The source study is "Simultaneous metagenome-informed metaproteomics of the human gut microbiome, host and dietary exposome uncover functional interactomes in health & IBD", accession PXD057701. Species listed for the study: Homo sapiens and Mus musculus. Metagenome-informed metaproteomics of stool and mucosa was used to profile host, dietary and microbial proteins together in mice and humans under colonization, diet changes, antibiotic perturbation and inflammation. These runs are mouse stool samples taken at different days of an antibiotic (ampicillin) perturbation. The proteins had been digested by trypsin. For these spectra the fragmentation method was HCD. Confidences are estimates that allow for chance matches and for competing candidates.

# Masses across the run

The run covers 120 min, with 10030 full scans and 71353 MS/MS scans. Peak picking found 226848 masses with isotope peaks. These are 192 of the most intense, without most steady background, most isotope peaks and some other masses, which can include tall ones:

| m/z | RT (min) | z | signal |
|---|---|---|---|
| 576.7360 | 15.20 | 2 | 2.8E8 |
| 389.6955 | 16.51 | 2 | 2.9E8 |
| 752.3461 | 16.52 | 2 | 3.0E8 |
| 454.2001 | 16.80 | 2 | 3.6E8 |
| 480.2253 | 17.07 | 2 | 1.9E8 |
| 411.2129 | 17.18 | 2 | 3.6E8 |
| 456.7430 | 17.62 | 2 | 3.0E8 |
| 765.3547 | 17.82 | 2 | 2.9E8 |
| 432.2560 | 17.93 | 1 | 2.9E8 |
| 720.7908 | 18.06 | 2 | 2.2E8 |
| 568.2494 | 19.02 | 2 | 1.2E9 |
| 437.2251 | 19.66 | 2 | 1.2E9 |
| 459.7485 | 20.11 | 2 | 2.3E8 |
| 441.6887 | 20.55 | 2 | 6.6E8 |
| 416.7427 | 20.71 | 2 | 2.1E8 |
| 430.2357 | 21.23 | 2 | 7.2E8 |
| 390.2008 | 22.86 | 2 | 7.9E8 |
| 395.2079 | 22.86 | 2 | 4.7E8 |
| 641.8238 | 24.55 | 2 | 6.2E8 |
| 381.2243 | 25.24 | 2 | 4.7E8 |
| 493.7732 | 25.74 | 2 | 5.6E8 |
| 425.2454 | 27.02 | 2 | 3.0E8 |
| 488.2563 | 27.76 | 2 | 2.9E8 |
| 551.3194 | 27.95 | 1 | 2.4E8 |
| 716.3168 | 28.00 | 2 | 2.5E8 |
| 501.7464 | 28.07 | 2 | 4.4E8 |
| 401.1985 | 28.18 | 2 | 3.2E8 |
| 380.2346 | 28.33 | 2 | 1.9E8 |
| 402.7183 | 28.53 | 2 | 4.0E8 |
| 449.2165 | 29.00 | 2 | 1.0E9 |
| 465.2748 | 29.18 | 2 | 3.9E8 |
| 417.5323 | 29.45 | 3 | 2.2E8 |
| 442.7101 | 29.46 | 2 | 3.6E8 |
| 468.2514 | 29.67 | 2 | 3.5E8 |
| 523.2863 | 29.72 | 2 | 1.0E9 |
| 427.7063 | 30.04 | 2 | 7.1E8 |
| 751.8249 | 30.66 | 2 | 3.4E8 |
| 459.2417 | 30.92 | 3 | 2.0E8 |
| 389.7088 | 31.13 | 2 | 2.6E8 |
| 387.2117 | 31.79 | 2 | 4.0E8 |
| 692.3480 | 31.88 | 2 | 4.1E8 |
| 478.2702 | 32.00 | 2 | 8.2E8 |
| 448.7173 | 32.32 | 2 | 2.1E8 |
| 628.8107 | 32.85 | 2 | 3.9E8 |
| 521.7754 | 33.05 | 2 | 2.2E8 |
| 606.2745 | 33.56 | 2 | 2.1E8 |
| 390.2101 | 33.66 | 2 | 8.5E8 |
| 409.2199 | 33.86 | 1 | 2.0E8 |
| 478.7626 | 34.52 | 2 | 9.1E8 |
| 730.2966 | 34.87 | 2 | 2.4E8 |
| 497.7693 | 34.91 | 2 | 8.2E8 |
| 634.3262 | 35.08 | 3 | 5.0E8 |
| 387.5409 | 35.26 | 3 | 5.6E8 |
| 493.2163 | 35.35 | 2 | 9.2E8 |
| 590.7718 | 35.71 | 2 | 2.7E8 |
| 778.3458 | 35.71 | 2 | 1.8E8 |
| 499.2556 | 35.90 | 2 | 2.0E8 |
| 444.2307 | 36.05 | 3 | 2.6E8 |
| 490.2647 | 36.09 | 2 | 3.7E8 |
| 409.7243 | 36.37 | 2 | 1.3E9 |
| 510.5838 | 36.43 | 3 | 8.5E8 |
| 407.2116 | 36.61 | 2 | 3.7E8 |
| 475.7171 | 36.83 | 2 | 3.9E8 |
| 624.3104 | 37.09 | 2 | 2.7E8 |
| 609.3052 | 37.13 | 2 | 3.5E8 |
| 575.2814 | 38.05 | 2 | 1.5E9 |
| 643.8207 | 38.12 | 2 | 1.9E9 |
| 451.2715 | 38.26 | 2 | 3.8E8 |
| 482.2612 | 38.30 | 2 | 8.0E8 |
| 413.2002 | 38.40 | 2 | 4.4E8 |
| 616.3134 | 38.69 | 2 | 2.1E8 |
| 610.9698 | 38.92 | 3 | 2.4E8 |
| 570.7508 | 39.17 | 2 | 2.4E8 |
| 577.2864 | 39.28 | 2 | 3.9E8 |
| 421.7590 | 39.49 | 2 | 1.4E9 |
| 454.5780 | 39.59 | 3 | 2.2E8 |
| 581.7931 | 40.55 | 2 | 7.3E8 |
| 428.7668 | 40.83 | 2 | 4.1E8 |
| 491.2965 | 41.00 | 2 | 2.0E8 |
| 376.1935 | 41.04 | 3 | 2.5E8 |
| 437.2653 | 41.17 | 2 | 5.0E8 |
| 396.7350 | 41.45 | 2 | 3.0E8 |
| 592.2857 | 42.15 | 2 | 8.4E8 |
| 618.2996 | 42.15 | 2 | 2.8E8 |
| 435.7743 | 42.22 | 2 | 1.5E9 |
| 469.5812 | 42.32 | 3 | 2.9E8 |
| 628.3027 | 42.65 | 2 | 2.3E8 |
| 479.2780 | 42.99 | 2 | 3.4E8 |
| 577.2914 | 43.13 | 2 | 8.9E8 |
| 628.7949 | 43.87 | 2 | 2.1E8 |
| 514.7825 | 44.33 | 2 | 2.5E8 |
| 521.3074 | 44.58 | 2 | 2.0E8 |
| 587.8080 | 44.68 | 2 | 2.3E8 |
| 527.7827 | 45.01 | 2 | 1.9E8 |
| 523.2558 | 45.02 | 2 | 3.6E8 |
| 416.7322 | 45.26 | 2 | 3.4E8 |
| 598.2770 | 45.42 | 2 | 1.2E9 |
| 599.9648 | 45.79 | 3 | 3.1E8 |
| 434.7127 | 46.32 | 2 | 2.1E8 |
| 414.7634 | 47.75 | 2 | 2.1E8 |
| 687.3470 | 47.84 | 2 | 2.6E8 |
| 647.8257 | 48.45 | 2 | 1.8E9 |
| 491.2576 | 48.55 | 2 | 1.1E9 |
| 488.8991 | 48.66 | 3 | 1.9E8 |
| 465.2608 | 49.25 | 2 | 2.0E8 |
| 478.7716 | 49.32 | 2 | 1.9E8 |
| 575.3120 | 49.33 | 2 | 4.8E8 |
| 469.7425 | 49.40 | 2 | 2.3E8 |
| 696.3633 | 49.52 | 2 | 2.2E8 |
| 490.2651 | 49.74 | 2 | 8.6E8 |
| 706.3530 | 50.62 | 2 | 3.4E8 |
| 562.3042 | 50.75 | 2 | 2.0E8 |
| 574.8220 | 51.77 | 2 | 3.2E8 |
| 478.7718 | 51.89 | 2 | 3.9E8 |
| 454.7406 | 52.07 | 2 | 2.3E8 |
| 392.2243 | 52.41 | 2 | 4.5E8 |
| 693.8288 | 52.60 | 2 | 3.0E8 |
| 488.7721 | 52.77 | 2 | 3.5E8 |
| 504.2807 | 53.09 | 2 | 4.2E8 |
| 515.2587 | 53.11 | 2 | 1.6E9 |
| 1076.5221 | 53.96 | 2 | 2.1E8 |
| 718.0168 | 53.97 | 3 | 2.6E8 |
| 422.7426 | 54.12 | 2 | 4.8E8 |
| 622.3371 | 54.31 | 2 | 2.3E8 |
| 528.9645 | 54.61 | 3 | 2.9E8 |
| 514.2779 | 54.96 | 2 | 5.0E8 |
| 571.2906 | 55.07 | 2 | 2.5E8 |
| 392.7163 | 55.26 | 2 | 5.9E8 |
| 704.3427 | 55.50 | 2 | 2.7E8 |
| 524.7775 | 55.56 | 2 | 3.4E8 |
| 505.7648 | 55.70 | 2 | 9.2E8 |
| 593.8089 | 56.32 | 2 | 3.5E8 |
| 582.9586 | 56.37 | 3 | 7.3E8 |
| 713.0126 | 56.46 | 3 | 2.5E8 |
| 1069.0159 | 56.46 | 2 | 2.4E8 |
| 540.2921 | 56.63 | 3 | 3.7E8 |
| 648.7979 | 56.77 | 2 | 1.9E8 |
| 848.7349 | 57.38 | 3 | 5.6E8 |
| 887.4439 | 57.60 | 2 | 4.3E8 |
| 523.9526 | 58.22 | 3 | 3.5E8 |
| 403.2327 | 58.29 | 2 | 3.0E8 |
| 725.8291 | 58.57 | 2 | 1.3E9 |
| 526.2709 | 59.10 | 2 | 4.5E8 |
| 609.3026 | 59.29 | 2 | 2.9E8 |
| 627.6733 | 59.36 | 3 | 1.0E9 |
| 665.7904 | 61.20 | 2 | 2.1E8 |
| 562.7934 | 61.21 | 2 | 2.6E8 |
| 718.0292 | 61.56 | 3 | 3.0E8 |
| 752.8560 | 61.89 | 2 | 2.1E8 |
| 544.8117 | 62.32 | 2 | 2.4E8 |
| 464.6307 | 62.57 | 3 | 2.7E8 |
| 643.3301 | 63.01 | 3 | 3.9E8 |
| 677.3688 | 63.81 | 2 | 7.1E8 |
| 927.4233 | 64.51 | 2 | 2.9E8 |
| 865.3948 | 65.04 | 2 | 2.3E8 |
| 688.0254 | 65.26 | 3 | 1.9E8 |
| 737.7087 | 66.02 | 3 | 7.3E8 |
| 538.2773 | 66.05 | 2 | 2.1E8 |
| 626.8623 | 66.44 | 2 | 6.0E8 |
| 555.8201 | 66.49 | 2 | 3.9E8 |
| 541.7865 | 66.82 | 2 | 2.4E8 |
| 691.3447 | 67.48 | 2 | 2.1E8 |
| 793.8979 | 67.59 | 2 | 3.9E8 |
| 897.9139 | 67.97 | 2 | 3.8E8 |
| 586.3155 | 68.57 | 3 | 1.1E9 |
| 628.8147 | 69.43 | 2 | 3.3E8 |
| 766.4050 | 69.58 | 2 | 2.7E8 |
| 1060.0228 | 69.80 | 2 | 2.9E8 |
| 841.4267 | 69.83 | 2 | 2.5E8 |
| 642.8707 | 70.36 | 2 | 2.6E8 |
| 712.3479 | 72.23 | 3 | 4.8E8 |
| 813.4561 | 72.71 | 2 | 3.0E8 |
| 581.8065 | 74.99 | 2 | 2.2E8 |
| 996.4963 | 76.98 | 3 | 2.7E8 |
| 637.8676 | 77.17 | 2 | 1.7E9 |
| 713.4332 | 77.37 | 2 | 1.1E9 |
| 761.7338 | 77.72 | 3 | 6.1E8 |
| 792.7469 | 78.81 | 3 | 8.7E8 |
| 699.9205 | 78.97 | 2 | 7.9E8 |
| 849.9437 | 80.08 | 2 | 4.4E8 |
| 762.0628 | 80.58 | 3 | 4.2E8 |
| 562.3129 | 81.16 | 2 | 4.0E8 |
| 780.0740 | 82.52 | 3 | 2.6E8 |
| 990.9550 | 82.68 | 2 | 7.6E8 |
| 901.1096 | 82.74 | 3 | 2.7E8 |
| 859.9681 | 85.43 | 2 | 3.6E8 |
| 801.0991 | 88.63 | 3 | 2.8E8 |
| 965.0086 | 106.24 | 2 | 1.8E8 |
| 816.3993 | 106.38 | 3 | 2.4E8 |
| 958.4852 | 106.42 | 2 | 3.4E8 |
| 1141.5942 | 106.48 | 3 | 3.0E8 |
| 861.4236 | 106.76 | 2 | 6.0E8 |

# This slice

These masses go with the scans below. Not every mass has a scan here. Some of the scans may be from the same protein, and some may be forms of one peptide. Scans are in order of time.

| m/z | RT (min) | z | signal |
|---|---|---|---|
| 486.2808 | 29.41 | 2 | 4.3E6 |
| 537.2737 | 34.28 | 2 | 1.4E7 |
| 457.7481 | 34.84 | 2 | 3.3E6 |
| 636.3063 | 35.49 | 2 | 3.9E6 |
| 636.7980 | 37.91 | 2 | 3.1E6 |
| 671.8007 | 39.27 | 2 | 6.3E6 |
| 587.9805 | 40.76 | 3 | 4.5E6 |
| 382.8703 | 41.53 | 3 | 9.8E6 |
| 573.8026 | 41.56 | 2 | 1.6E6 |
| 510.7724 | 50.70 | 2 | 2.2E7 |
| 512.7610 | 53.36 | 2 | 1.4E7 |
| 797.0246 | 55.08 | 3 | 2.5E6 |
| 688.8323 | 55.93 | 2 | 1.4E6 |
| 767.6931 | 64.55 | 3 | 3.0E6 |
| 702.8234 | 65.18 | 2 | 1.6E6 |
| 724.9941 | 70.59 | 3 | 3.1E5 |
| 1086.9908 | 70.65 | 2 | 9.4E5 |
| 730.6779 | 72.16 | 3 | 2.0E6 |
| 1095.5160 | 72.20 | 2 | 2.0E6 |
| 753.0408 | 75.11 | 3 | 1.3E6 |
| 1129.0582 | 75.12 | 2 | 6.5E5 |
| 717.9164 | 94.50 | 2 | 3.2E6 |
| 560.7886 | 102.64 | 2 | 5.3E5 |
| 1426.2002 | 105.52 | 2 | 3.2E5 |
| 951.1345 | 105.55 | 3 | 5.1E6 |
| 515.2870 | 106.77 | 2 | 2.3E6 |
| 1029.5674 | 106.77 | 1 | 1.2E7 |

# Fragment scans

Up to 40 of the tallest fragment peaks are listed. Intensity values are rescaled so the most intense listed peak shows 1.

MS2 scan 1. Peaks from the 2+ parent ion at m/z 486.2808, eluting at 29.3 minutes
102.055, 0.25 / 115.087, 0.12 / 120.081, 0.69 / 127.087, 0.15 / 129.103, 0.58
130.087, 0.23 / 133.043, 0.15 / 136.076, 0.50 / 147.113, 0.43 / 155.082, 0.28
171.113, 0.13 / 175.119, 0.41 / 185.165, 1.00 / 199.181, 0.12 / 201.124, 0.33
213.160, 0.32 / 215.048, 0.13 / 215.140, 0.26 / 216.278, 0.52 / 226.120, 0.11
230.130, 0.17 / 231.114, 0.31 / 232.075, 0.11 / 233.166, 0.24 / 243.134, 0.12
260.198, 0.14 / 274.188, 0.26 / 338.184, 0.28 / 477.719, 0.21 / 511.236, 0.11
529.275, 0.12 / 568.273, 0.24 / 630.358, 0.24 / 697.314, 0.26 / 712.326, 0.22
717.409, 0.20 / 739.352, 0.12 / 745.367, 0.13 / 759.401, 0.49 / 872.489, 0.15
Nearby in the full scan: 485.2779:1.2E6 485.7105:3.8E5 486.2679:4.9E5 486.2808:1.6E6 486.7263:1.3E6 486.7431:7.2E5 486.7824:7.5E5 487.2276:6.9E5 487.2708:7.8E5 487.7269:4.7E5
Peak annotations: 147.11 -> y1 +K, 260.20 -> y2 +I, 630.36 -> y6, 759.40 -> y7 +E, 872.49 -> y8 +L, 213.16 -> b2 +VL, 129.10 -> y1-18, 130.09 -> y1-17, 185.17 -> a2, 102.06 -> imm E
Proposed peptides: {"VLENAANIK": "99%"}
Protein: ABPA27 (Scgb1b27, Q91WB5, Mus musculus)

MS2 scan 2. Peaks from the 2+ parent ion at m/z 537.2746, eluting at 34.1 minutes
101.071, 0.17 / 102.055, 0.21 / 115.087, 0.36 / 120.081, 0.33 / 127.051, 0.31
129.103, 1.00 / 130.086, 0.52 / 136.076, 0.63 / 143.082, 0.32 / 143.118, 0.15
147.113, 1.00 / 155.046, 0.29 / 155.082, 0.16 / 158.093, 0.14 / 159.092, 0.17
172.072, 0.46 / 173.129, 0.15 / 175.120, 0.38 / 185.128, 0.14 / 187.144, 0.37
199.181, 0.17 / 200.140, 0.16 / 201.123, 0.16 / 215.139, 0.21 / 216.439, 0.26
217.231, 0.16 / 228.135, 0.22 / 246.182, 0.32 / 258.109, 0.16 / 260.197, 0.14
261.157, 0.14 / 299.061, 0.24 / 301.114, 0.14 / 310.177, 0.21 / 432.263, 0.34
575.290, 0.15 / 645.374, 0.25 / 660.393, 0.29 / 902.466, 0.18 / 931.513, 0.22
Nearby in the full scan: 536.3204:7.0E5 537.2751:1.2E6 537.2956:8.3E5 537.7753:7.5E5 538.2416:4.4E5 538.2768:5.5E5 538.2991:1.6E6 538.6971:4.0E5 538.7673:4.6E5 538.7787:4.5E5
Peak annotations: 147.11 -> y1 +K, 246.18 -> y2 +V, 432.26 -> y3 +W, 645.37 -> y5 +NV, 902.47 -> y7 +EQ, 172.07 -> b2 +GN, 301.11 -> b3 +E, 129.10 -> y1-18, 130.09 -> y1-17, 155.05 -> b2-17, 101.07 -> imm Q, 102.06 -> imm E, 159.09 -> imm W
Proposed peptides: {"GNEQNVWVK": "99%"}
Protein: Sucrase-isomaltase, intestinal (Sis, F8VQM5, Mus musculus)

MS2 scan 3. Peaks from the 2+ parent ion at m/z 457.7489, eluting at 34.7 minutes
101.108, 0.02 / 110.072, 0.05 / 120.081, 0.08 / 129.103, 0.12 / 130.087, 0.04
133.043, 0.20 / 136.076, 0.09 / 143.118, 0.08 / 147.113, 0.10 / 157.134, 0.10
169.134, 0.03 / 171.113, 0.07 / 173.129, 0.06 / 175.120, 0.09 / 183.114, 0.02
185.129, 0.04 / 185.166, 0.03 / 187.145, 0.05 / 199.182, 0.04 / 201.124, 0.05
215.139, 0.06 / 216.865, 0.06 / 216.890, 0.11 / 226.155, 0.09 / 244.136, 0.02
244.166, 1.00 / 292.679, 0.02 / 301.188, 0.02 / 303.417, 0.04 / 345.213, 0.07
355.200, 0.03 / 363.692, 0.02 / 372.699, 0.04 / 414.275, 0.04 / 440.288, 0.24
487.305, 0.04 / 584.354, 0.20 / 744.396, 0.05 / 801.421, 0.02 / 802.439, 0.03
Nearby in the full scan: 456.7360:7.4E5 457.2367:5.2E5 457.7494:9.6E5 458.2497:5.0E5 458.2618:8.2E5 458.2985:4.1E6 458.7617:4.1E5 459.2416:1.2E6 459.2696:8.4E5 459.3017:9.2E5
Peak annotations: 175.12 -> y1 +R, 487.31 -> y4 +ALQ, 584.35 -> y5 +P, 292.68 -> y5^2+, 744.40 -> y6 +C[Carbamidomethyl], 372.70 -> y6^2+, 171.11 -> b2 +GL, 143.12 -> a2, 133.04 -> imm C(cam)
Proposed peptides: {"GLC[Carbamidomethyl]PALQR": "95%"}
Protein: ABPA27 (Scgb1b27, Q91WB5, Mus musculus)

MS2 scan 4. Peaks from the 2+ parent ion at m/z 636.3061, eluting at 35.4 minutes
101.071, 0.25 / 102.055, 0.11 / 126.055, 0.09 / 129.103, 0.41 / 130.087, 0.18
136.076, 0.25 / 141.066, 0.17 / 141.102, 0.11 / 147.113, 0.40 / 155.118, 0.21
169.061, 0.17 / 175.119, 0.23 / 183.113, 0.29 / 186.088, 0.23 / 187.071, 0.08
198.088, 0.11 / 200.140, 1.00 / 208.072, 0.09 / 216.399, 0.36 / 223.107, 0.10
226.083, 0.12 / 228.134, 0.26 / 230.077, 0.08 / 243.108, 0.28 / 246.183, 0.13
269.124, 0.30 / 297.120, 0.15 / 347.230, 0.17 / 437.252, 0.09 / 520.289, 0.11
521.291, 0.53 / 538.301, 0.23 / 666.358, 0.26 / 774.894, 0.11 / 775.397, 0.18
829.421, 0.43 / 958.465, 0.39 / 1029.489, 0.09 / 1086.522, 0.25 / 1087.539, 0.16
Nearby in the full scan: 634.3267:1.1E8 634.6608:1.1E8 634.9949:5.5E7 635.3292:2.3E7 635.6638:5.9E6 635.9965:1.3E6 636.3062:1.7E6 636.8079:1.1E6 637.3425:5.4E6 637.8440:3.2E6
Peak annotations: 175.12 -> y1 +R, 437.25 -> y3 +YV, 538.30 -> y4 +T, 666.36 -> y5 +Q, 829.42 -> y6 +Y, 958.47 -> y7 +E, 1086.52 -> y9 +GA, 186.09 -> b2 +AN, 243.11 -> b3 +G, 520.29 -> y4-18, 169.06 -> b2-17, 226.08 -> b3-17, 297.12 -> b4-17, 101.07 -> imm Q, 102.06 -> imm E, 136.08 -> imm Y
Proposed peptides: {"ANGAEYQTYVR": "99%"}
Protein: Sucrase-isomaltase, intestinal (Sis, F8VQM5, Mus musculus)

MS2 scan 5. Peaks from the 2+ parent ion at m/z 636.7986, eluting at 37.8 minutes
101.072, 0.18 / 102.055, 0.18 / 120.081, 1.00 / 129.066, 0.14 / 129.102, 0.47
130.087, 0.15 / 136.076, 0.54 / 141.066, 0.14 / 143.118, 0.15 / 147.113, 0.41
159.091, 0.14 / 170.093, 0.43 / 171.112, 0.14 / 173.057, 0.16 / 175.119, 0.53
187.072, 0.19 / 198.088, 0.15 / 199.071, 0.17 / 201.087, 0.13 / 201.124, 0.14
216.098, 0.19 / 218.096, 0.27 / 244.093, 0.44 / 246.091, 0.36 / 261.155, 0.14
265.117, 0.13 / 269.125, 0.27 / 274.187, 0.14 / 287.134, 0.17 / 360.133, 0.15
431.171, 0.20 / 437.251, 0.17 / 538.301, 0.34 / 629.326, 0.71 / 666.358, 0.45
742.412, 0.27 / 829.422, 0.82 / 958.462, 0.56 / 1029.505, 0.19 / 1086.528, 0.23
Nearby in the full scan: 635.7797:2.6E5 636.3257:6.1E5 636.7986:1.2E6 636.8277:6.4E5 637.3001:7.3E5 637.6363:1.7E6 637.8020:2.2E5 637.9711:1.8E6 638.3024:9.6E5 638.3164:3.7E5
Relative to scan 4, the neutral mass is about 0.98 Da heavier. The peaks in common include scan 4's y1, y3, y4, y5, y6, y7 and y9. Shifted by that mass: scan 4's b2 to 187.07, b3 to 244.09.
Peak annotations: 175.12 -> y1 +R, 274.19 -> y2 +V, 437.25 -> y3 +Y, 538.30 -> y4 +T, 666.36 -> y5 +Q, 829.42 -> y6 +Y, 958.46 -> y7 +E, 1029.51 -> y8 +A, 1086.53 -> y9 +G, 187.07 -> b2 +AN[Deamidated], 244.09 -> b3 +G, 216.10 -> a3, 129.07 -> internal GA, 173.06 -> internal N[Deamidated]G, 201.09 -> internal AE, 265.12 -> internal TY, 101.07 -> imm Q, 102.06 -> imm E, 136.08 -> imm Y
Proposed peptides: {"AN[Deamidated]GAEYQTYVR": "98%"}
Protein: Sucrase-isomaltase, intestinal (Sis, F8VQM5, Mus musculus)

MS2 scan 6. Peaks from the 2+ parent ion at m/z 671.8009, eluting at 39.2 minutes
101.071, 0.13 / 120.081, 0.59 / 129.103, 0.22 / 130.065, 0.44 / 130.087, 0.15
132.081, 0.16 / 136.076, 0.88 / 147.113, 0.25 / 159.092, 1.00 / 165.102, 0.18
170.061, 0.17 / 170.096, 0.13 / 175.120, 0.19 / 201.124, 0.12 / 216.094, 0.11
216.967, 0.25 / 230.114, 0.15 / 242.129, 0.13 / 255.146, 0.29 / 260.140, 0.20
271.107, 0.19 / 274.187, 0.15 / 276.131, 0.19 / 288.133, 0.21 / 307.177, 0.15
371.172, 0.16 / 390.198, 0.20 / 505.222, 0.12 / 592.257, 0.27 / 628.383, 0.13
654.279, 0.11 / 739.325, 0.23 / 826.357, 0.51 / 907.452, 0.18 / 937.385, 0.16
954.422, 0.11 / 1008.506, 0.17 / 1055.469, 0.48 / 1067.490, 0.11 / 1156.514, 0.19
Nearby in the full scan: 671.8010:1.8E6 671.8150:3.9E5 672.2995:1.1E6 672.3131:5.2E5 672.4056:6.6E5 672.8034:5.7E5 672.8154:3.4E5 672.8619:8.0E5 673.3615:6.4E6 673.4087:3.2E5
Peak annotations: 147.11 -> y1 +K, 390.20 -> y3 +NE, 505.22 -> y4 +D, 592.26 -> y5 +S, 739.33 -> y6 +F, 826.36 -> y7 +S, 954.42 -> y8 +Q, 1055.47 -> y9 +T, 1156.51 -> y10 +T, 288.13 -> b2 +WT, 129.10 -> y1-18, 130.09 -> y1-17, 937.39 -> y8-17, 371.17 -> b3-18, 260.14 -> a2, 230.11 -> internal TQ, 101.07 -> imm Q, 120.08 -> imm F, 159.09 -> imm W
Proposed peptides: {"WTTQSFSDNEK": "99%"}
Protein: Sucrase-isomaltase, intestinal (Sis, F8VQM5, Mus musculus)

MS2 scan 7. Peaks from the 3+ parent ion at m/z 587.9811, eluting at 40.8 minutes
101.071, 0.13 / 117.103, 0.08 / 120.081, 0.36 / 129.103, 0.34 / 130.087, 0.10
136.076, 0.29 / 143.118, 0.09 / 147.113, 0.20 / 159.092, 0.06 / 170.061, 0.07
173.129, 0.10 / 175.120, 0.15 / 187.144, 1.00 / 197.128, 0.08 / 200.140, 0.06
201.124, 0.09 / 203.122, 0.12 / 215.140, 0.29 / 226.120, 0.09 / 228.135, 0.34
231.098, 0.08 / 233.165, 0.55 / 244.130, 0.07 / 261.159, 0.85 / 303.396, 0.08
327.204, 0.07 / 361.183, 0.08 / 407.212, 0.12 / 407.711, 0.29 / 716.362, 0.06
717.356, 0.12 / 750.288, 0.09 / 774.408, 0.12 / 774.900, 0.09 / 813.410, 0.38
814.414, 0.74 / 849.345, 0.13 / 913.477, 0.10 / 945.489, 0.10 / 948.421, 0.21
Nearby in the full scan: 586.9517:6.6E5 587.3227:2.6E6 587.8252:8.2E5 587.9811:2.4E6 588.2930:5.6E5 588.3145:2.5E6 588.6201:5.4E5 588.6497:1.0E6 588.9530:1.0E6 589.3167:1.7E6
Peak annotations: 147.11 -> y1 +K, 261.16 -> y2 +N, 774.41 -> y14^2+, 215.14 -> b2 +TL, 129.10 -> y1-18, 130.09 -> y1-17, 244.13 -> y2-17, 197.13 -> b2-18, 187.14 -> a2, 101.07 -> imm Q
Proposed peptides: {"TLTEEDKAQATSLINK": "60%", "anything else": "40%"}
Protein: ABPA27 (Scgb1b27, Q91WB5, Mus musculus), if the peptide is right

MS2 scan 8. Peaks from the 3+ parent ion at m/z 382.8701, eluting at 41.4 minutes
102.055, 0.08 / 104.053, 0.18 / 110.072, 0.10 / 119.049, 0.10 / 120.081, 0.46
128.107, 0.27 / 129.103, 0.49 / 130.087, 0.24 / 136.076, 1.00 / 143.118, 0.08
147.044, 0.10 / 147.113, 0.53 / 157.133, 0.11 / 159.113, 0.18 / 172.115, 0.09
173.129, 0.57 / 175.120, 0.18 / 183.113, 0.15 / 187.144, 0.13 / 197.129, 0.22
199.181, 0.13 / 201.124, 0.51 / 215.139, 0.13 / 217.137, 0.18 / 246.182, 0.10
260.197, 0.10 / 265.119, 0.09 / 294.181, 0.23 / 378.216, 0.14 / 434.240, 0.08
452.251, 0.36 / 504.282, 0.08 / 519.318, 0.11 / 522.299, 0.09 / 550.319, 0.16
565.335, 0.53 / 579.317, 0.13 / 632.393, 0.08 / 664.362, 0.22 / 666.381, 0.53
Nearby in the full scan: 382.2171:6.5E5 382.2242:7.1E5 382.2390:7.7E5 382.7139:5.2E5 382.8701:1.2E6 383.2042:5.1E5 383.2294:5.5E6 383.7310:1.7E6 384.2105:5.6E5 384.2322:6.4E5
Peak annotations: 147.11 -> y1 +K, 246.18 -> y2 +V, 197.13 -> y3^2+ +F, 378.22 -> y6^2+ +PHQ, 129.10 -> y1-18, 130.09 -> y1-17, 504.28 -> y4-17, 265.12 -> a2, 102.06 -> imm E, 110.07 -> imm H, 120.08 -> imm F, 136.08 -> imm Y
Proposed peptides: {"YEVPHQFVK": "99%"}
Protein: Sucrase-isomaltase, intestinal (Sis, F8VQM5, Mus musculus)

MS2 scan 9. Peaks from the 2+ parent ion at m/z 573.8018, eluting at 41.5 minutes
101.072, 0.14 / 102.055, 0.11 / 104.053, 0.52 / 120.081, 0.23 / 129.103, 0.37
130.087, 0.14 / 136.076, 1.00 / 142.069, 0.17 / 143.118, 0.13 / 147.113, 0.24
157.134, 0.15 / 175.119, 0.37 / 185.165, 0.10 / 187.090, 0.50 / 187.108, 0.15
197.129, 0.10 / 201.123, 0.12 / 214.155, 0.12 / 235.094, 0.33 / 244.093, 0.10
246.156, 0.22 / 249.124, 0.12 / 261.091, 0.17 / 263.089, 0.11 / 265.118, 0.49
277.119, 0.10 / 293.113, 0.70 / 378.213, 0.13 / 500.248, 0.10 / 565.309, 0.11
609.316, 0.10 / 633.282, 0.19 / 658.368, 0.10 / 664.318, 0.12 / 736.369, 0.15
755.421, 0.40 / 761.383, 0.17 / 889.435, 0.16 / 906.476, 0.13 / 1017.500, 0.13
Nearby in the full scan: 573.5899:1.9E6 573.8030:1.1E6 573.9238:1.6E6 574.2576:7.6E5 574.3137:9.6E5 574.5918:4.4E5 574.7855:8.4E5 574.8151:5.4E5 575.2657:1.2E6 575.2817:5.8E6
Peak annotations: 147.11 -> y1 +K, 658.37 -> y5, 755.42 -> y6 +P, 378.21 -> y6^2+, 293.11 -> b2 +YE, 129.10 -> y1-18, 130.09 -> y1-17, 265.12 -> a2, 609.32 -> internal PHQFV, 101.07 -> imm Q, 102.06 -> imm E, 120.08 -> imm F, 136.08 -> imm Y
Proposed peptides: {"YEVPHQFVK": "98%"}
Protein: Sucrase-isomaltase, intestinal (Sis, F8VQM5, Mus musculus)

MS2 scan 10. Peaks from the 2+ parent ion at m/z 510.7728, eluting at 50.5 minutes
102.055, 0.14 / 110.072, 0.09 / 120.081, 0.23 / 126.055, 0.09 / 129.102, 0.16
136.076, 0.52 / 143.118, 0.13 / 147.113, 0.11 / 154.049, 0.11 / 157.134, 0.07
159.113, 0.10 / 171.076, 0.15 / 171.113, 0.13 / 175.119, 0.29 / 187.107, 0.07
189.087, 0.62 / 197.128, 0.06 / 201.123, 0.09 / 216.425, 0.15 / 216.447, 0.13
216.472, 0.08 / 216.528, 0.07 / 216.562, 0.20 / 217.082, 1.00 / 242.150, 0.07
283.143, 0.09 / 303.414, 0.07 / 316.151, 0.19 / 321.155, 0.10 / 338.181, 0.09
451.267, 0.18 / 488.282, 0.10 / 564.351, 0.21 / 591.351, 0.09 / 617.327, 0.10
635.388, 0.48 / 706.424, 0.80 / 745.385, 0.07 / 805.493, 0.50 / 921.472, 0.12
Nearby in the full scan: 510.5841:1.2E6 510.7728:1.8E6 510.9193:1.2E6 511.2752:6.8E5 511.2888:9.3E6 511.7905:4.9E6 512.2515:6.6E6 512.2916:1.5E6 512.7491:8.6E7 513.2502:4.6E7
Peak annotations: 147.11 -> y1 +K, 591.35 -> y5, 921.47 -> y8 +SEN, 187.11 -> b2 +VS, 316.15 -> b3 +E, 129.10 -> y1-18, 159.11 -> a2, 102.06 -> imm E, 120.08 -> imm F
Proposed peptides: {"VSENPFSIK": "75%", "anything else": "25%"}
Protein: Sucrase-isomaltase, intestinal (Sis, F8VQM5, Mus musculus), if the peptide is right

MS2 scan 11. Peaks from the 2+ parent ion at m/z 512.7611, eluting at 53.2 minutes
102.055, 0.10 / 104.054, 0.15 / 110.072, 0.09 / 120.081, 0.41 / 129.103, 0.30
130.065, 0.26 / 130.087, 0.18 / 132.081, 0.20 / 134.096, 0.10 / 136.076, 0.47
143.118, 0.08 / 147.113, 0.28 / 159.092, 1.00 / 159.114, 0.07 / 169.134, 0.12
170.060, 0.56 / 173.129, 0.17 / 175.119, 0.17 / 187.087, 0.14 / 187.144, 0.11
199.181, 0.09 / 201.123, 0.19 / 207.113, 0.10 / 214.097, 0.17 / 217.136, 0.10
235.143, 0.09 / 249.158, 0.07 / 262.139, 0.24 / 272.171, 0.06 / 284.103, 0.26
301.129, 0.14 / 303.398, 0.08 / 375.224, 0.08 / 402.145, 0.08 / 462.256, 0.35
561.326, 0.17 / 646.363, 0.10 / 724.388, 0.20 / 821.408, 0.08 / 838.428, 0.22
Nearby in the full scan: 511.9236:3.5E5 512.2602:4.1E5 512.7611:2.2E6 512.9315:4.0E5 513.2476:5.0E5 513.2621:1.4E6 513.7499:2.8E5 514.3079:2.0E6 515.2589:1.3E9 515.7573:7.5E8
Peak annotations: 147.11 -> y1 +K, 262.14 -> y2 +D, 375.22 -> y3 +L, 462.26 -> y4 +S, 561.33 -> y5 +V, 724.39 -> y6 +Y, 838.43 -> y7 +N, 301.13 -> b2 +WN, 129.10 -> y1-18, 130.09 -> y1-17, 821.41 -> y7-17, 284.10 -> b2-17, 173.13 -> internal SL-28, 201.12 -> internal SL, 136.08 -> imm Y, 159.09 -> imm W
Proposed peptides: {"WNYVSLDK": "99%"}
Protein: Sucrase-isomaltase, intestinal (Sis, F8VQM5, Mus musculus)

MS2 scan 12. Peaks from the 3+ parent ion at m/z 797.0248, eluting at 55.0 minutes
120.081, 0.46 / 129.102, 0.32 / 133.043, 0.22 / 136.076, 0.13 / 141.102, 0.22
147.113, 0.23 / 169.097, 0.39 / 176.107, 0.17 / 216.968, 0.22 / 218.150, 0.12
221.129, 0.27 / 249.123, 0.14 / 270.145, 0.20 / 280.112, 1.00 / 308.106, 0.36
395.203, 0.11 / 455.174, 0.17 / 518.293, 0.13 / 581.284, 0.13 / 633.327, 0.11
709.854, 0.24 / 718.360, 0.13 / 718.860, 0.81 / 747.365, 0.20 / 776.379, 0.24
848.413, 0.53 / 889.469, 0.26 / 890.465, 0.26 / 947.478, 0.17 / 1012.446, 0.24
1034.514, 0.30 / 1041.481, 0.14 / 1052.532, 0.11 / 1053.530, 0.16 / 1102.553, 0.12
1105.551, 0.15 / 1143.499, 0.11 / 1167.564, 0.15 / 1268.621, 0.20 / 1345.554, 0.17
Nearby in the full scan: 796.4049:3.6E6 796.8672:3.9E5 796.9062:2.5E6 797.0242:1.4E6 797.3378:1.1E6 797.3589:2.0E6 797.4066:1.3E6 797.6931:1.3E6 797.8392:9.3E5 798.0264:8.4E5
Peak annotations: 147.11 -> y1 +K, 518.29 -> y5, 633.33 -> y6 +D, 747.37 -> y7 +N, 848.41 -> y8 +T, 947.48 -> y9 +V, 1034.51 -> y10 +S, 1105.55 -> y11 +A, 1041.48 -> y20^2+, 308.11 -> b2 +C[Carbamidomethyl]F, 455.17 -> b3 +F, 129.10 -> y1-18, 133.04 -> a1, 280.11 -> a2, 120.08 -> imm F, 136.08 -> imm Y
Proposed peptides: {"C[Carbamidomethyl]FFADNHGYTAASVTNDNSGLK": "90%"}
Protein: Sucrase-isomaltase, intestinal (Sis, F8VQM5, Mus musculus)

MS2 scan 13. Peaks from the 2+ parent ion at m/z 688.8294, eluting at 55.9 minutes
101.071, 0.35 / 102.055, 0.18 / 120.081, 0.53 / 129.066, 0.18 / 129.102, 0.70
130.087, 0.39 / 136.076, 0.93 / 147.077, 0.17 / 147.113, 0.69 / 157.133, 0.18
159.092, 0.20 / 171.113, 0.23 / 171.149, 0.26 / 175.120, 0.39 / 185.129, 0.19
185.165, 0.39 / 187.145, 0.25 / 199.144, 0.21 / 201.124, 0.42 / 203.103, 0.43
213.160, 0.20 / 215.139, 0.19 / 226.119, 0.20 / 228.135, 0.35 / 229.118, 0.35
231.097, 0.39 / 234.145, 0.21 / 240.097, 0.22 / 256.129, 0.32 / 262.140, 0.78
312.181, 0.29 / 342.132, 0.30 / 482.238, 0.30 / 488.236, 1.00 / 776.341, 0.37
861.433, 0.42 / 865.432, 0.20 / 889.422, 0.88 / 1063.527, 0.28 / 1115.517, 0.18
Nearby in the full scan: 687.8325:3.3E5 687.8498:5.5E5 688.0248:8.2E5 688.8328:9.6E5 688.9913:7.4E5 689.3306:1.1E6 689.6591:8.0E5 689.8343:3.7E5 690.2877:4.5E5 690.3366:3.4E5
Peak annotations: 147.11 -> y1 +K, 262.14 -> y2 +D, 488.24 -> y4 +PE, 482.24 -> b4, 776.34 -> b6 +MY, 889.42 -> b7 +L, 1115.52 -> b9 +PE, 129.10 -> y1-18, 130.09 -> y1-17, 861.43 -> a7, 342.13 -> internal PED, 101.07 -> imm Q, 102.06 -> imm E, 136.08 -> imm Y
Proposed peptides: {"[Gln->pyro-Glu]-QRVDMYLPEDK": "99%"}
Protein: Sucrase-isomaltase, intestinal (Sis, F8VQM5, Mus musculus)

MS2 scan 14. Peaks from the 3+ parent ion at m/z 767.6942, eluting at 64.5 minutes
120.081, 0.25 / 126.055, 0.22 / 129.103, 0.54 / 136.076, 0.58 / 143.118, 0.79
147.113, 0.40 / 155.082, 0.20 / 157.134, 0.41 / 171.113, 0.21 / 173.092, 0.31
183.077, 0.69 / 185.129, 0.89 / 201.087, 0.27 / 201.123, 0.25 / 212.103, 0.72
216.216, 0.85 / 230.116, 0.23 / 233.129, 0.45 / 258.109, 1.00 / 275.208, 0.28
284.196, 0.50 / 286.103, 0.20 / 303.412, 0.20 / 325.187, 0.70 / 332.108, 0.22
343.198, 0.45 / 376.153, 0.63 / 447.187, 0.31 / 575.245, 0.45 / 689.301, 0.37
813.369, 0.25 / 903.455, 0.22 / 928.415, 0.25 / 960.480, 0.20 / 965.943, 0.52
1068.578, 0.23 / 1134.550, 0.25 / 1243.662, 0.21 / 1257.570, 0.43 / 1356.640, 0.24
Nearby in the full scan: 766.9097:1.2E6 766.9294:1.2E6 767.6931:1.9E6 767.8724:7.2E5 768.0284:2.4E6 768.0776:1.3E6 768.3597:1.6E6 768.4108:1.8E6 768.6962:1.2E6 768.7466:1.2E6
Peak annotations: 147.11 -> y1 +K, 275.21 -> y2 +K, 928.42 -> y7, 1257.57 -> y10 +TDI, 1356.64 -> y11 +V, 965.94 -> y16^2+, 201.09 -> b2 +EA, 258.11 -> b3 +G, 129.10 -> y1-18, 183.08 -> b2-18, 173.09 -> a2, 230.12 -> a3, 376.15 -> internal PYD, 447.19 -> internal PYDA, 575.25 -> internal PYDAQ, 136.08 -> imm Y
Proposed peptides: {"EAGIPYDAQVTDIDYMEDKK": "90%"}
Protein: Sucrase-isomaltase, intestinal (Sis, F8VQM5, Mus musculus)

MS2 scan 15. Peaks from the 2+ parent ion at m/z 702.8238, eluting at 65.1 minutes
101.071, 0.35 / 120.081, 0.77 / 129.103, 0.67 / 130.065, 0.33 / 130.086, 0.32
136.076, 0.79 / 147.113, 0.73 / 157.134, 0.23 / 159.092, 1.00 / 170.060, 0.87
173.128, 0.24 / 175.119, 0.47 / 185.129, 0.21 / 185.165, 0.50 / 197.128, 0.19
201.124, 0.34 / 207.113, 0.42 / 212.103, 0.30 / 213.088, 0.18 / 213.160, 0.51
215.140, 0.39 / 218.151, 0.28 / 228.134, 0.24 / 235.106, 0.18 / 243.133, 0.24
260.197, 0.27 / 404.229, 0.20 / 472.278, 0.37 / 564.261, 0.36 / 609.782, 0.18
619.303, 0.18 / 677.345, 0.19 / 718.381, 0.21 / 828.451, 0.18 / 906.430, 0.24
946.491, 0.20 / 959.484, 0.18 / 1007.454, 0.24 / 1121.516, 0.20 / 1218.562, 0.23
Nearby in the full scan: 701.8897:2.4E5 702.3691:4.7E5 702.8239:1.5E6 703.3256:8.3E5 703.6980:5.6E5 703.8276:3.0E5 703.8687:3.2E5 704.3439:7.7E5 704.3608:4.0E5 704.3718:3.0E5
Peak annotations: 147.11 -> y1 +K, 218.15 -> y2 +A, 404.23 -> y3 +W, 564.26 -> y4 +C[Carbamidomethyl], 677.35 -> y5 +I, 1007.45 -> y8 +TND, 1121.52 -> y9 +N, 1218.56 -> y10 +P, 609.78 -> y10^2+, 129.10 -> y1-18, 130.09 -> y1-17, 201.12 -> y2-17, 159.09 -> imm W
Proposed peptides: {"WPNTNDIC[Carbamidomethyl]WAK": "99%"}
Protein: Sucrase-isomaltase, intestinal (Sis, F8VQM5, Mus musculus)

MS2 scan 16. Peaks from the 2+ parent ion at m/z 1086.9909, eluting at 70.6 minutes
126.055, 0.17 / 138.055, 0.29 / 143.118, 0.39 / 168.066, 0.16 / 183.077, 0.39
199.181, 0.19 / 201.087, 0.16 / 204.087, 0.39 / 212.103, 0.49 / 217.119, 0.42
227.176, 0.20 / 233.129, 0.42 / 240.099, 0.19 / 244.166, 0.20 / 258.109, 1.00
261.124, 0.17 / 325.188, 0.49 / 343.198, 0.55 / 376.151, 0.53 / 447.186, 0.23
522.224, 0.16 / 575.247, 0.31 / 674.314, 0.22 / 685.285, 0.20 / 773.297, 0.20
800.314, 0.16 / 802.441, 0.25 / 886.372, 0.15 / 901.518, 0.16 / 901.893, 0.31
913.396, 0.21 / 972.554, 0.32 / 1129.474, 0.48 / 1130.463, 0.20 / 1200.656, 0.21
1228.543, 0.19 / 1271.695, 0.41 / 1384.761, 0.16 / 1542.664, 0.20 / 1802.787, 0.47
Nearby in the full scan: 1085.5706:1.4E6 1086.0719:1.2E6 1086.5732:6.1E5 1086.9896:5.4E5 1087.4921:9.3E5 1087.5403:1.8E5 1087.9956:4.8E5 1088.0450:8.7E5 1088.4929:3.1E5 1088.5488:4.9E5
Compared with scan 14, this peptide measures about 128.09 Da lighter. Shared peaks include that scan's b2 and b3. Moved by the same mass, divided by the ion's charge: scan 14's y7 to 800.31 (y6 here), y10 to 1129.47 (y9 here), y11 to 1228.54 (y10 here), y16^2+ to 901.89 (y15^2+ here).
Peak annotations: 522.22 -> y4, 685.29 -> y5 +Y, 800.31 -> y6 +D, 913.40 -> y7 +I, 1129.47 -> y9 +TD, 1228.54 -> y10 +V, 1542.66 -> y13 +DAQ, 1802.79 -> y15 +PY, 901.89 -> y15^2+, 201.09 -> b2 +EA, 258.11 -> b3 +G, 183.08 -> b2-18, 240.10 -> b3-18, 376.15 -> internal PYD, 447.19 -> internal PYDA, 575.25 -> internal PYDAQ, 674.31 -> internal PYDAQV
Proposed peptides: {"EAGIPYDAQVTDIDYMEDK": "99%"}
Protein: Sucrase-isomaltase, intestinal (Sis, F8VQM5, Mus musculus)

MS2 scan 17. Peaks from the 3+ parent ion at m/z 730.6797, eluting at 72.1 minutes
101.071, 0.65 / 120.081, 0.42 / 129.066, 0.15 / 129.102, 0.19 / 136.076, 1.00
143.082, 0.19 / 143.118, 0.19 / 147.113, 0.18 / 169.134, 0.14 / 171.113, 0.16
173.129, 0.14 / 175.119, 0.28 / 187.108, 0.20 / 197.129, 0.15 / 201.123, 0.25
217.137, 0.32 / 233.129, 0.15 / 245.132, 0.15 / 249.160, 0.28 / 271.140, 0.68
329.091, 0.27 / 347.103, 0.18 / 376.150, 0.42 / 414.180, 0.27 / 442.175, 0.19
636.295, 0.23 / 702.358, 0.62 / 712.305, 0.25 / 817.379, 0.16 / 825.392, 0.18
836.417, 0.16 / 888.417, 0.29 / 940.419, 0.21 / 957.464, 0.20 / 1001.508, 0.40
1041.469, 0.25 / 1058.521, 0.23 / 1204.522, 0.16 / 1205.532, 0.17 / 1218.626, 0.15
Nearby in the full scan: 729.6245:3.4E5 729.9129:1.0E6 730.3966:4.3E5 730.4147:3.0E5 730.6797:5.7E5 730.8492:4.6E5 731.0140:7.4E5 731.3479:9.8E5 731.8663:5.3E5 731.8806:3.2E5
Peak annotations: 175.12 -> y1 +R, 712.31 -> y5, 825.39 -> y6 +I, 940.42 -> y7 +D, 1041.47 -> y8 +T, 1204.52 -> y9 +Y, 143.08 -> b2 +AA, 271.14 -> b3 +Q, 376.15 -> internal PYD, 101.07 -> imm Q, 136.08 -> imm Y, 1205.53 -> y9 M+1
Proposed peptides: {"AAQIPYDVQYTDINYMER": "90%"}
Protein: Sucrase-isomaltase, intestinal (Sis, F8VQM5, Mus musculus)
Further peaks fit a co-eluting peptide: EC[Carbamidomethyl]GILADPEGPFR (2+), giving 347.10 -> b3, 702.36 -> y6, 817.38 -> y7, 888.42 -> y8, 1001.51 -> y9

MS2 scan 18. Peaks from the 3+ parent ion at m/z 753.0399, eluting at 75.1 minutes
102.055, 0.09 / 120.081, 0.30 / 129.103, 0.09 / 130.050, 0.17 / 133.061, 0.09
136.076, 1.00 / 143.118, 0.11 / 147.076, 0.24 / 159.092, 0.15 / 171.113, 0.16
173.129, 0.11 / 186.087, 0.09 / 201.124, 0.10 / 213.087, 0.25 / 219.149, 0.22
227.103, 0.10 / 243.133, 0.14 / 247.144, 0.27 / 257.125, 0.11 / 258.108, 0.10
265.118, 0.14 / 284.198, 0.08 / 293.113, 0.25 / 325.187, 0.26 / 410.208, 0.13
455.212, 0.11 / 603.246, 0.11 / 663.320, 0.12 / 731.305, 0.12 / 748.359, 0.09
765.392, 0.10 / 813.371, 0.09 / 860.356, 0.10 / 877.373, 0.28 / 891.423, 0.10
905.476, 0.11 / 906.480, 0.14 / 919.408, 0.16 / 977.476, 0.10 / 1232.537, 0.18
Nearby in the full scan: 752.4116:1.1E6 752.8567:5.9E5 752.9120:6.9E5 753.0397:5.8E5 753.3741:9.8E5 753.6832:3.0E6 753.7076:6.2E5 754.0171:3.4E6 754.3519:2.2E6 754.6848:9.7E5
Peak annotations: 919.41 -> y8, 1232.54 -> y11 +PDT, 293.11 -> b2 +YE, 265.12 -> a2, 325.19 -> internal PLN, 102.06 -> imm E, 136.08 -> imm Y
Proposed peptides: {"YEVPVPLNIPDTPTSSEENR": "60%", "anything else": "40%"}
Protein: Sucrase-isomaltase, intestinal (Sis, F8VQM5, Mus musculus), if the peptide is right

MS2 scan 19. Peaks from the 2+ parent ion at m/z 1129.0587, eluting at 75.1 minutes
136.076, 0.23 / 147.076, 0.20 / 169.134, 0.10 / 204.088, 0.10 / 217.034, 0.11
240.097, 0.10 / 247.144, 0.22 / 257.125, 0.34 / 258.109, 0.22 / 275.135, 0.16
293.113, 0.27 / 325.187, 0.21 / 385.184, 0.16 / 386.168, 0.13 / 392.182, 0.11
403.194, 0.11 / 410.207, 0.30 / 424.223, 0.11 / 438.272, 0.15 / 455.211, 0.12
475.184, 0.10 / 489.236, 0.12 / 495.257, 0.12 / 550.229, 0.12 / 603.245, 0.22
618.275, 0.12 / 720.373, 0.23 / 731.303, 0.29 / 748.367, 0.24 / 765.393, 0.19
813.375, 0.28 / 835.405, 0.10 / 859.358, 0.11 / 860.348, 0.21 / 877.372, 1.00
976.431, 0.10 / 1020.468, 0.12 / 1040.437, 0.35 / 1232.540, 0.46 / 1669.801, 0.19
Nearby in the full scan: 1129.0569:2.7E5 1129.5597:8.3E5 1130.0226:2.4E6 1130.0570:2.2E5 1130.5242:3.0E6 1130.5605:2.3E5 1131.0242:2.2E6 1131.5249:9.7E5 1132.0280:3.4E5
Peak annotations: 1020.47 -> y9, 1232.54 -> y11 +PD, 1669.80 -> y15, 835.41 -> y15^2+, 293.11 -> b2 +YE, 392.18 -> b3 +V, 489.24 -> b4 +P, 136.08 -> imm Y
Proposed peptides: {"YEVPVPLNIPDTPTSSEENR": "90%"}
Protein: Sucrase-isomaltase, intestinal (Sis, F8VQM5, Mus musculus)

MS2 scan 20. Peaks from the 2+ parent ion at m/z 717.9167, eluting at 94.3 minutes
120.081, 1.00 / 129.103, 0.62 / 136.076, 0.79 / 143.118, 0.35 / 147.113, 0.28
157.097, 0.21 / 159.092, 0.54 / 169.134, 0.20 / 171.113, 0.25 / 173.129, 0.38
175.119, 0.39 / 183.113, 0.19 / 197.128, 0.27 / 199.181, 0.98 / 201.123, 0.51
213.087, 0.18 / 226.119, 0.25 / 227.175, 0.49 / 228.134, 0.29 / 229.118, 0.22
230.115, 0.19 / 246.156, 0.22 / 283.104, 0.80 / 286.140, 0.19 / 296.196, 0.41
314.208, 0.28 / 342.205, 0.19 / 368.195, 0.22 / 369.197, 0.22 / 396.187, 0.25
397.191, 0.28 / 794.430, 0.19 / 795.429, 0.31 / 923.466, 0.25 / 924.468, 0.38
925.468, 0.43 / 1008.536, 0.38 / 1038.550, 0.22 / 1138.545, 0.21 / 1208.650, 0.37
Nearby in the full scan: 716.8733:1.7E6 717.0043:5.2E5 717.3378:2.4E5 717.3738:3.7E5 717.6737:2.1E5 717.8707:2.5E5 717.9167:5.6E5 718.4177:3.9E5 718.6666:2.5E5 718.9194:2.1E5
Peak annotations: 147.11 -> y1 +K, 1008.54 -> y9, 1208.65 -> y11 +SI, 227.18 -> b2 +IL, 314.21 -> b3 +S, 129.10 -> y1-18, 296.20 -> b3-18, 199.18 -> a2, 120.08 -> imm F
Proposed peptides: {"ILSITDLTFNLGK": "90%"}
Protein: Sucrase-isomaltase, intestinal (Sis, F8VQM5, Mus musculus)

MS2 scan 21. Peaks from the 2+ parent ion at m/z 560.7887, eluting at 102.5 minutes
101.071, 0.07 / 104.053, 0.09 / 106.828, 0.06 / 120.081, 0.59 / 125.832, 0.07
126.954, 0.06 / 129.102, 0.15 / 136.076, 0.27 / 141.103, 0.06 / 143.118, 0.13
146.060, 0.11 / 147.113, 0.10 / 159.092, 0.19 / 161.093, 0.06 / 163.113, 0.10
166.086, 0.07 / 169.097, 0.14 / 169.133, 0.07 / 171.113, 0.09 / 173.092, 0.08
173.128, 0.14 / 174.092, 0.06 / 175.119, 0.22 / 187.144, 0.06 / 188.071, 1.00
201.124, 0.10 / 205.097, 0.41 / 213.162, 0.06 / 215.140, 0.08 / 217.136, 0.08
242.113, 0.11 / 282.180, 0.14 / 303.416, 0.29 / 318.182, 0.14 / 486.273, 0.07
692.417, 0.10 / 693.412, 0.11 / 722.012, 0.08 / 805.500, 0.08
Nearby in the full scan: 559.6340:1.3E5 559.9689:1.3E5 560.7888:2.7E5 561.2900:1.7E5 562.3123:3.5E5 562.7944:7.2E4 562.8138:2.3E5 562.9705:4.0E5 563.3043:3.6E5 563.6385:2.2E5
Peak annotations: none
Proposed peptides: not identified

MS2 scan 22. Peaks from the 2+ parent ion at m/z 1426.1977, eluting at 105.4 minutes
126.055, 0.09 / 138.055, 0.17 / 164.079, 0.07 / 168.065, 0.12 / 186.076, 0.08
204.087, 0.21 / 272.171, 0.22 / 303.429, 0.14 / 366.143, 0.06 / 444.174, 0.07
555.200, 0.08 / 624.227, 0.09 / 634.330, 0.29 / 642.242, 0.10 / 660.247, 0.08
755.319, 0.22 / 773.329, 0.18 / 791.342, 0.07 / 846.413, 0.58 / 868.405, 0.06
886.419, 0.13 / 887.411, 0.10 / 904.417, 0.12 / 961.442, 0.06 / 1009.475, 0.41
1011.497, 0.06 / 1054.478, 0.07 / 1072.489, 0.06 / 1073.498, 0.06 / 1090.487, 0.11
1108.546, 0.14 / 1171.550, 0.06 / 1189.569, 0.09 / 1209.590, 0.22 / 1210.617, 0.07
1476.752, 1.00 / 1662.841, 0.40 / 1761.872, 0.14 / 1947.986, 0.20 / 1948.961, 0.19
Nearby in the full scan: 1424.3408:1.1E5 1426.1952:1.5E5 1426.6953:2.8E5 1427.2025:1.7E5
Peak annotations: 272.17 -> y2 +PR, 634.33 -> y5 +FTN, 846.41 -> y7 +PD, 1009.48 -> y8 +Y, 1108.55 -> y9 +V, 1209.59 -> y10 +T, 1476.75 -> y13 +PGL, 1662.84 -> y14 +W, 1761.87 -> y15 +V, 1947.99 -> y17 +GE, 791.34 -> b8, 904.42 -> b9 +I, 961.44 -> b10 +G, 1090.49 -> b11 +E, 1189.57 -> b12 +V, 660.25 -> b7-18, 773.33 -> b8-18, 886.42 -> b9-18, 1072.49 -> b11-18, 1171.55 -> b12-18, 1073.50 -> b11-18 M+1
Proposed peptides: {"ESDGTTSLIGEVWPGLTVYPDFTNPR": "90%"}
Protein: Sucrase-isomaltase, intestinal (Sis, F8VQM5, Mus musculus)

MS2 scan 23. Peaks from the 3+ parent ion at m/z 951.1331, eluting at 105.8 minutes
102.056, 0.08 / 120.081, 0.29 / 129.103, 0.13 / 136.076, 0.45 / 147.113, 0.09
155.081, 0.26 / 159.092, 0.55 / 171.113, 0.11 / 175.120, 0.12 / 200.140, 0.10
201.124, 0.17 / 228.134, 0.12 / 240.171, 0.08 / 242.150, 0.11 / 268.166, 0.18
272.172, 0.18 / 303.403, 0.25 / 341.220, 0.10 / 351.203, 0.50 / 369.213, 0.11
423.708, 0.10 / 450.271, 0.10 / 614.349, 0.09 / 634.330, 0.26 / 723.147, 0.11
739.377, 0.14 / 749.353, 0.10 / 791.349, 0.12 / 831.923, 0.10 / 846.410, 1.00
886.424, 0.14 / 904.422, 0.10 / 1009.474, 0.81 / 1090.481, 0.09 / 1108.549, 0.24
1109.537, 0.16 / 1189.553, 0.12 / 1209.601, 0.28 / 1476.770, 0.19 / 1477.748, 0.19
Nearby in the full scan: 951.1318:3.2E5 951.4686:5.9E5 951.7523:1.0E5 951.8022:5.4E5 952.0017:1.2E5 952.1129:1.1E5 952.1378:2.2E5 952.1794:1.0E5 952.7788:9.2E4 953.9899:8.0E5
The same neutral mass as scan 22, at another charge and at about the same time. Shared peaks include scan 22's b12, y2, y5, y7, y8, y9, y10 and y13.
Peak annotations: 175.12 -> y1 +R, 272.17 -> y2 +P, 634.33 -> y5 +FTN, 749.35 -> y6 +D, 846.41 -> y7 +P, 423.71 -> y7^2+, 1009.47 -> y8 +Y, 1108.55 -> y9 +V, 1209.60 -> y10 +T, 1476.77 -> y13 +PGL, 831.92 -> y14^2+ +W, 791.35 -> b8, 904.42 -> b9 +I, 1090.48 -> b11 +GE, 1189.55 -> b12 +V, 886.42 -> b9-18, 102.06 -> a1, 155.08 -> internal PG, 171.11 -> internal IG, 201.12 -> internal SL, 268.17 -> internal PGL, 369.21 -> internal PGLT, 120.08 -> imm F, 136.08 -> imm Y, 159.09 -> imm W
Proposed peptides: {"ESDGTTSLIGEVWPGLTVYPDFTNPR": "99%"}
Protein: Sucrase-isomaltase, intestinal (Sis, F8VQM5, Mus musculus)

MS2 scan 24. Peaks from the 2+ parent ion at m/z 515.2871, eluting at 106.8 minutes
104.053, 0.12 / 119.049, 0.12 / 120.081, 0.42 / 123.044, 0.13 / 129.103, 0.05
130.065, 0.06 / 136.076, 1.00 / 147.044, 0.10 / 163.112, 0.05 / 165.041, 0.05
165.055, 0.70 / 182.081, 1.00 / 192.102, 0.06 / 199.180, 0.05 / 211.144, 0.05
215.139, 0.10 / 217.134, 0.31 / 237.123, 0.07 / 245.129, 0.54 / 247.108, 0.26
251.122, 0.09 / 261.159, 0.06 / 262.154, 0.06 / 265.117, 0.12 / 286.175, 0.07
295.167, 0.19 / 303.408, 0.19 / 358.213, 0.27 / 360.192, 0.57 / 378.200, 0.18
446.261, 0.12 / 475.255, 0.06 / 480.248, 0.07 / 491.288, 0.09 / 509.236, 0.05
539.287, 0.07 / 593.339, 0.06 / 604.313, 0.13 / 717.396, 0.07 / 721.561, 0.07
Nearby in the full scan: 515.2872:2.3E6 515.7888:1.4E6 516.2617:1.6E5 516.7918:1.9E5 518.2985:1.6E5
Peak annotations: 182.08 -> y1 +Y, 295.17 -> y2 +L, 539.29 -> y4 +PF, 265.12 -> b2 +YT, 378.20 -> b3 +L, 491.29 -> b4 +L, 247.11 -> b2-18, 360.19 -> b3-18, 717.40 -> b6-18, 237.12 -> a2, 211.14 -> internal LP, 215.14 -> internal TL, 217.13 -> internal PF-28, 245.13 -> internal PF, 261.16 -> internal FL, 358.21 -> internal LPF, 120.08 -> imm F, 136.08 -> imm Y
Proposed peptides: {"YTLLPFLY": "99%"}
Protein: Sucrase-isomaltase, intestinal (Sis, F8VQM5, Mus musculus)

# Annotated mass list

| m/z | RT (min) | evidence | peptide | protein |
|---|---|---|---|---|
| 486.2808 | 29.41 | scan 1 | VLENAANIK | Scgb1b27 |
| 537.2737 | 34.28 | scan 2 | GNEQNVWVK | Sis |
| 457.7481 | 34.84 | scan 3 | GLC[Carbamidomethyl]PALQR | Scgb1b27 |
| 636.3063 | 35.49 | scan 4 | ANGAEYQTYVR | Sis |
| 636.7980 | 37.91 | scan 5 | AN[Deamidated]GAEYQTYVR | Sis |
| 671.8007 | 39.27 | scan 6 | WTTQSFSDNEK | Sis |
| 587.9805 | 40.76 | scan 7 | TLTEEDKAQATSLINK (uncertain) | Scgb1b27, if the peptide is right |
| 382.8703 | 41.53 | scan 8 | YEVPHQFVK | Sis |
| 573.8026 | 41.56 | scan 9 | YEVPHQFVK | Sis |
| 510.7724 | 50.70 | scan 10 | VSENPFSIK (uncertain) | Sis, if the peptide is right |
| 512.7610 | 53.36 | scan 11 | WNYVSLDK | Sis |
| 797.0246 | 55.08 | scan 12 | C[Carbamidomethyl]FFADNHGYTAASVTNDNSGLK | Sis |
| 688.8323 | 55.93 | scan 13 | [Gln->pyro-Glu]-QRVDMYLPEDK | Sis |
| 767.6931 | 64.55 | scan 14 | EAGIPYDAQVTDIDYMEDKK | Sis |
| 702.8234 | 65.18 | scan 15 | WPNTNDIC[Carbamidomethyl]WAK | Sis |
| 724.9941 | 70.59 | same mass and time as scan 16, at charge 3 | EAGIPYDAQVTDIDYMEDK | Sis |
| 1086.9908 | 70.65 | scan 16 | EAGIPYDAQVTDIDYMEDK | Sis |
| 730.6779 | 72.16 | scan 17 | AAQIPYDVQYTDINYMER | Sis |
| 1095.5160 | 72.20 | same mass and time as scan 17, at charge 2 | AAQIPYDVQYTDINYMER | Sis |
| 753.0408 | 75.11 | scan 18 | YEVPVPLNIPDTPTSSEENR (uncertain) | Sis, if the peptide is right |
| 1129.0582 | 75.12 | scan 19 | YEVPVPLNIPDTPTSSEENR | Sis |
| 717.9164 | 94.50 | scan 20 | ILSITDLTFNLGK | Sis |
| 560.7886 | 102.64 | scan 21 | no label | - |
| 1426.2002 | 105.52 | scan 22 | ESDGTTSLIGEVWPGLTVYPDFTNPR | Sis |
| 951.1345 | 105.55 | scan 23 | ESDGTTSLIGEVWPGLTVYPDFTNPR | Sis |
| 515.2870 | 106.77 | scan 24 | YTLLPFLY | Sis |
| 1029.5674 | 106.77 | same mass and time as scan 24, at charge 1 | YTLLPFLY | Sis |

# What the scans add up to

- Scans 1 and 3: 2 peptides of ABPA27 (Scgb1b27, Q91WB5, Mus musculus). These scans cover residues 23-30 and 56-64 of its 92 residues. Scan 7 may belong here too.
- Scans 2, 4, 5, 6, 8, 9, 11, 12, 13, 14, 15, 16, 17, 19, 20, 22, 23 and 24: 15 peptides of Sucrase-isomaltase, intestinal (Sis, F8VQM5, Mus musculus). These scans cover residues 96-117, 160-168, 350-357, 367-386, 426-471, 683-690, 766-776, 903-915, 921-931, 1033-1052, 1239-1256 and 1314-1324 of its 1818 residues. Scans 10 and 18 may belong here too.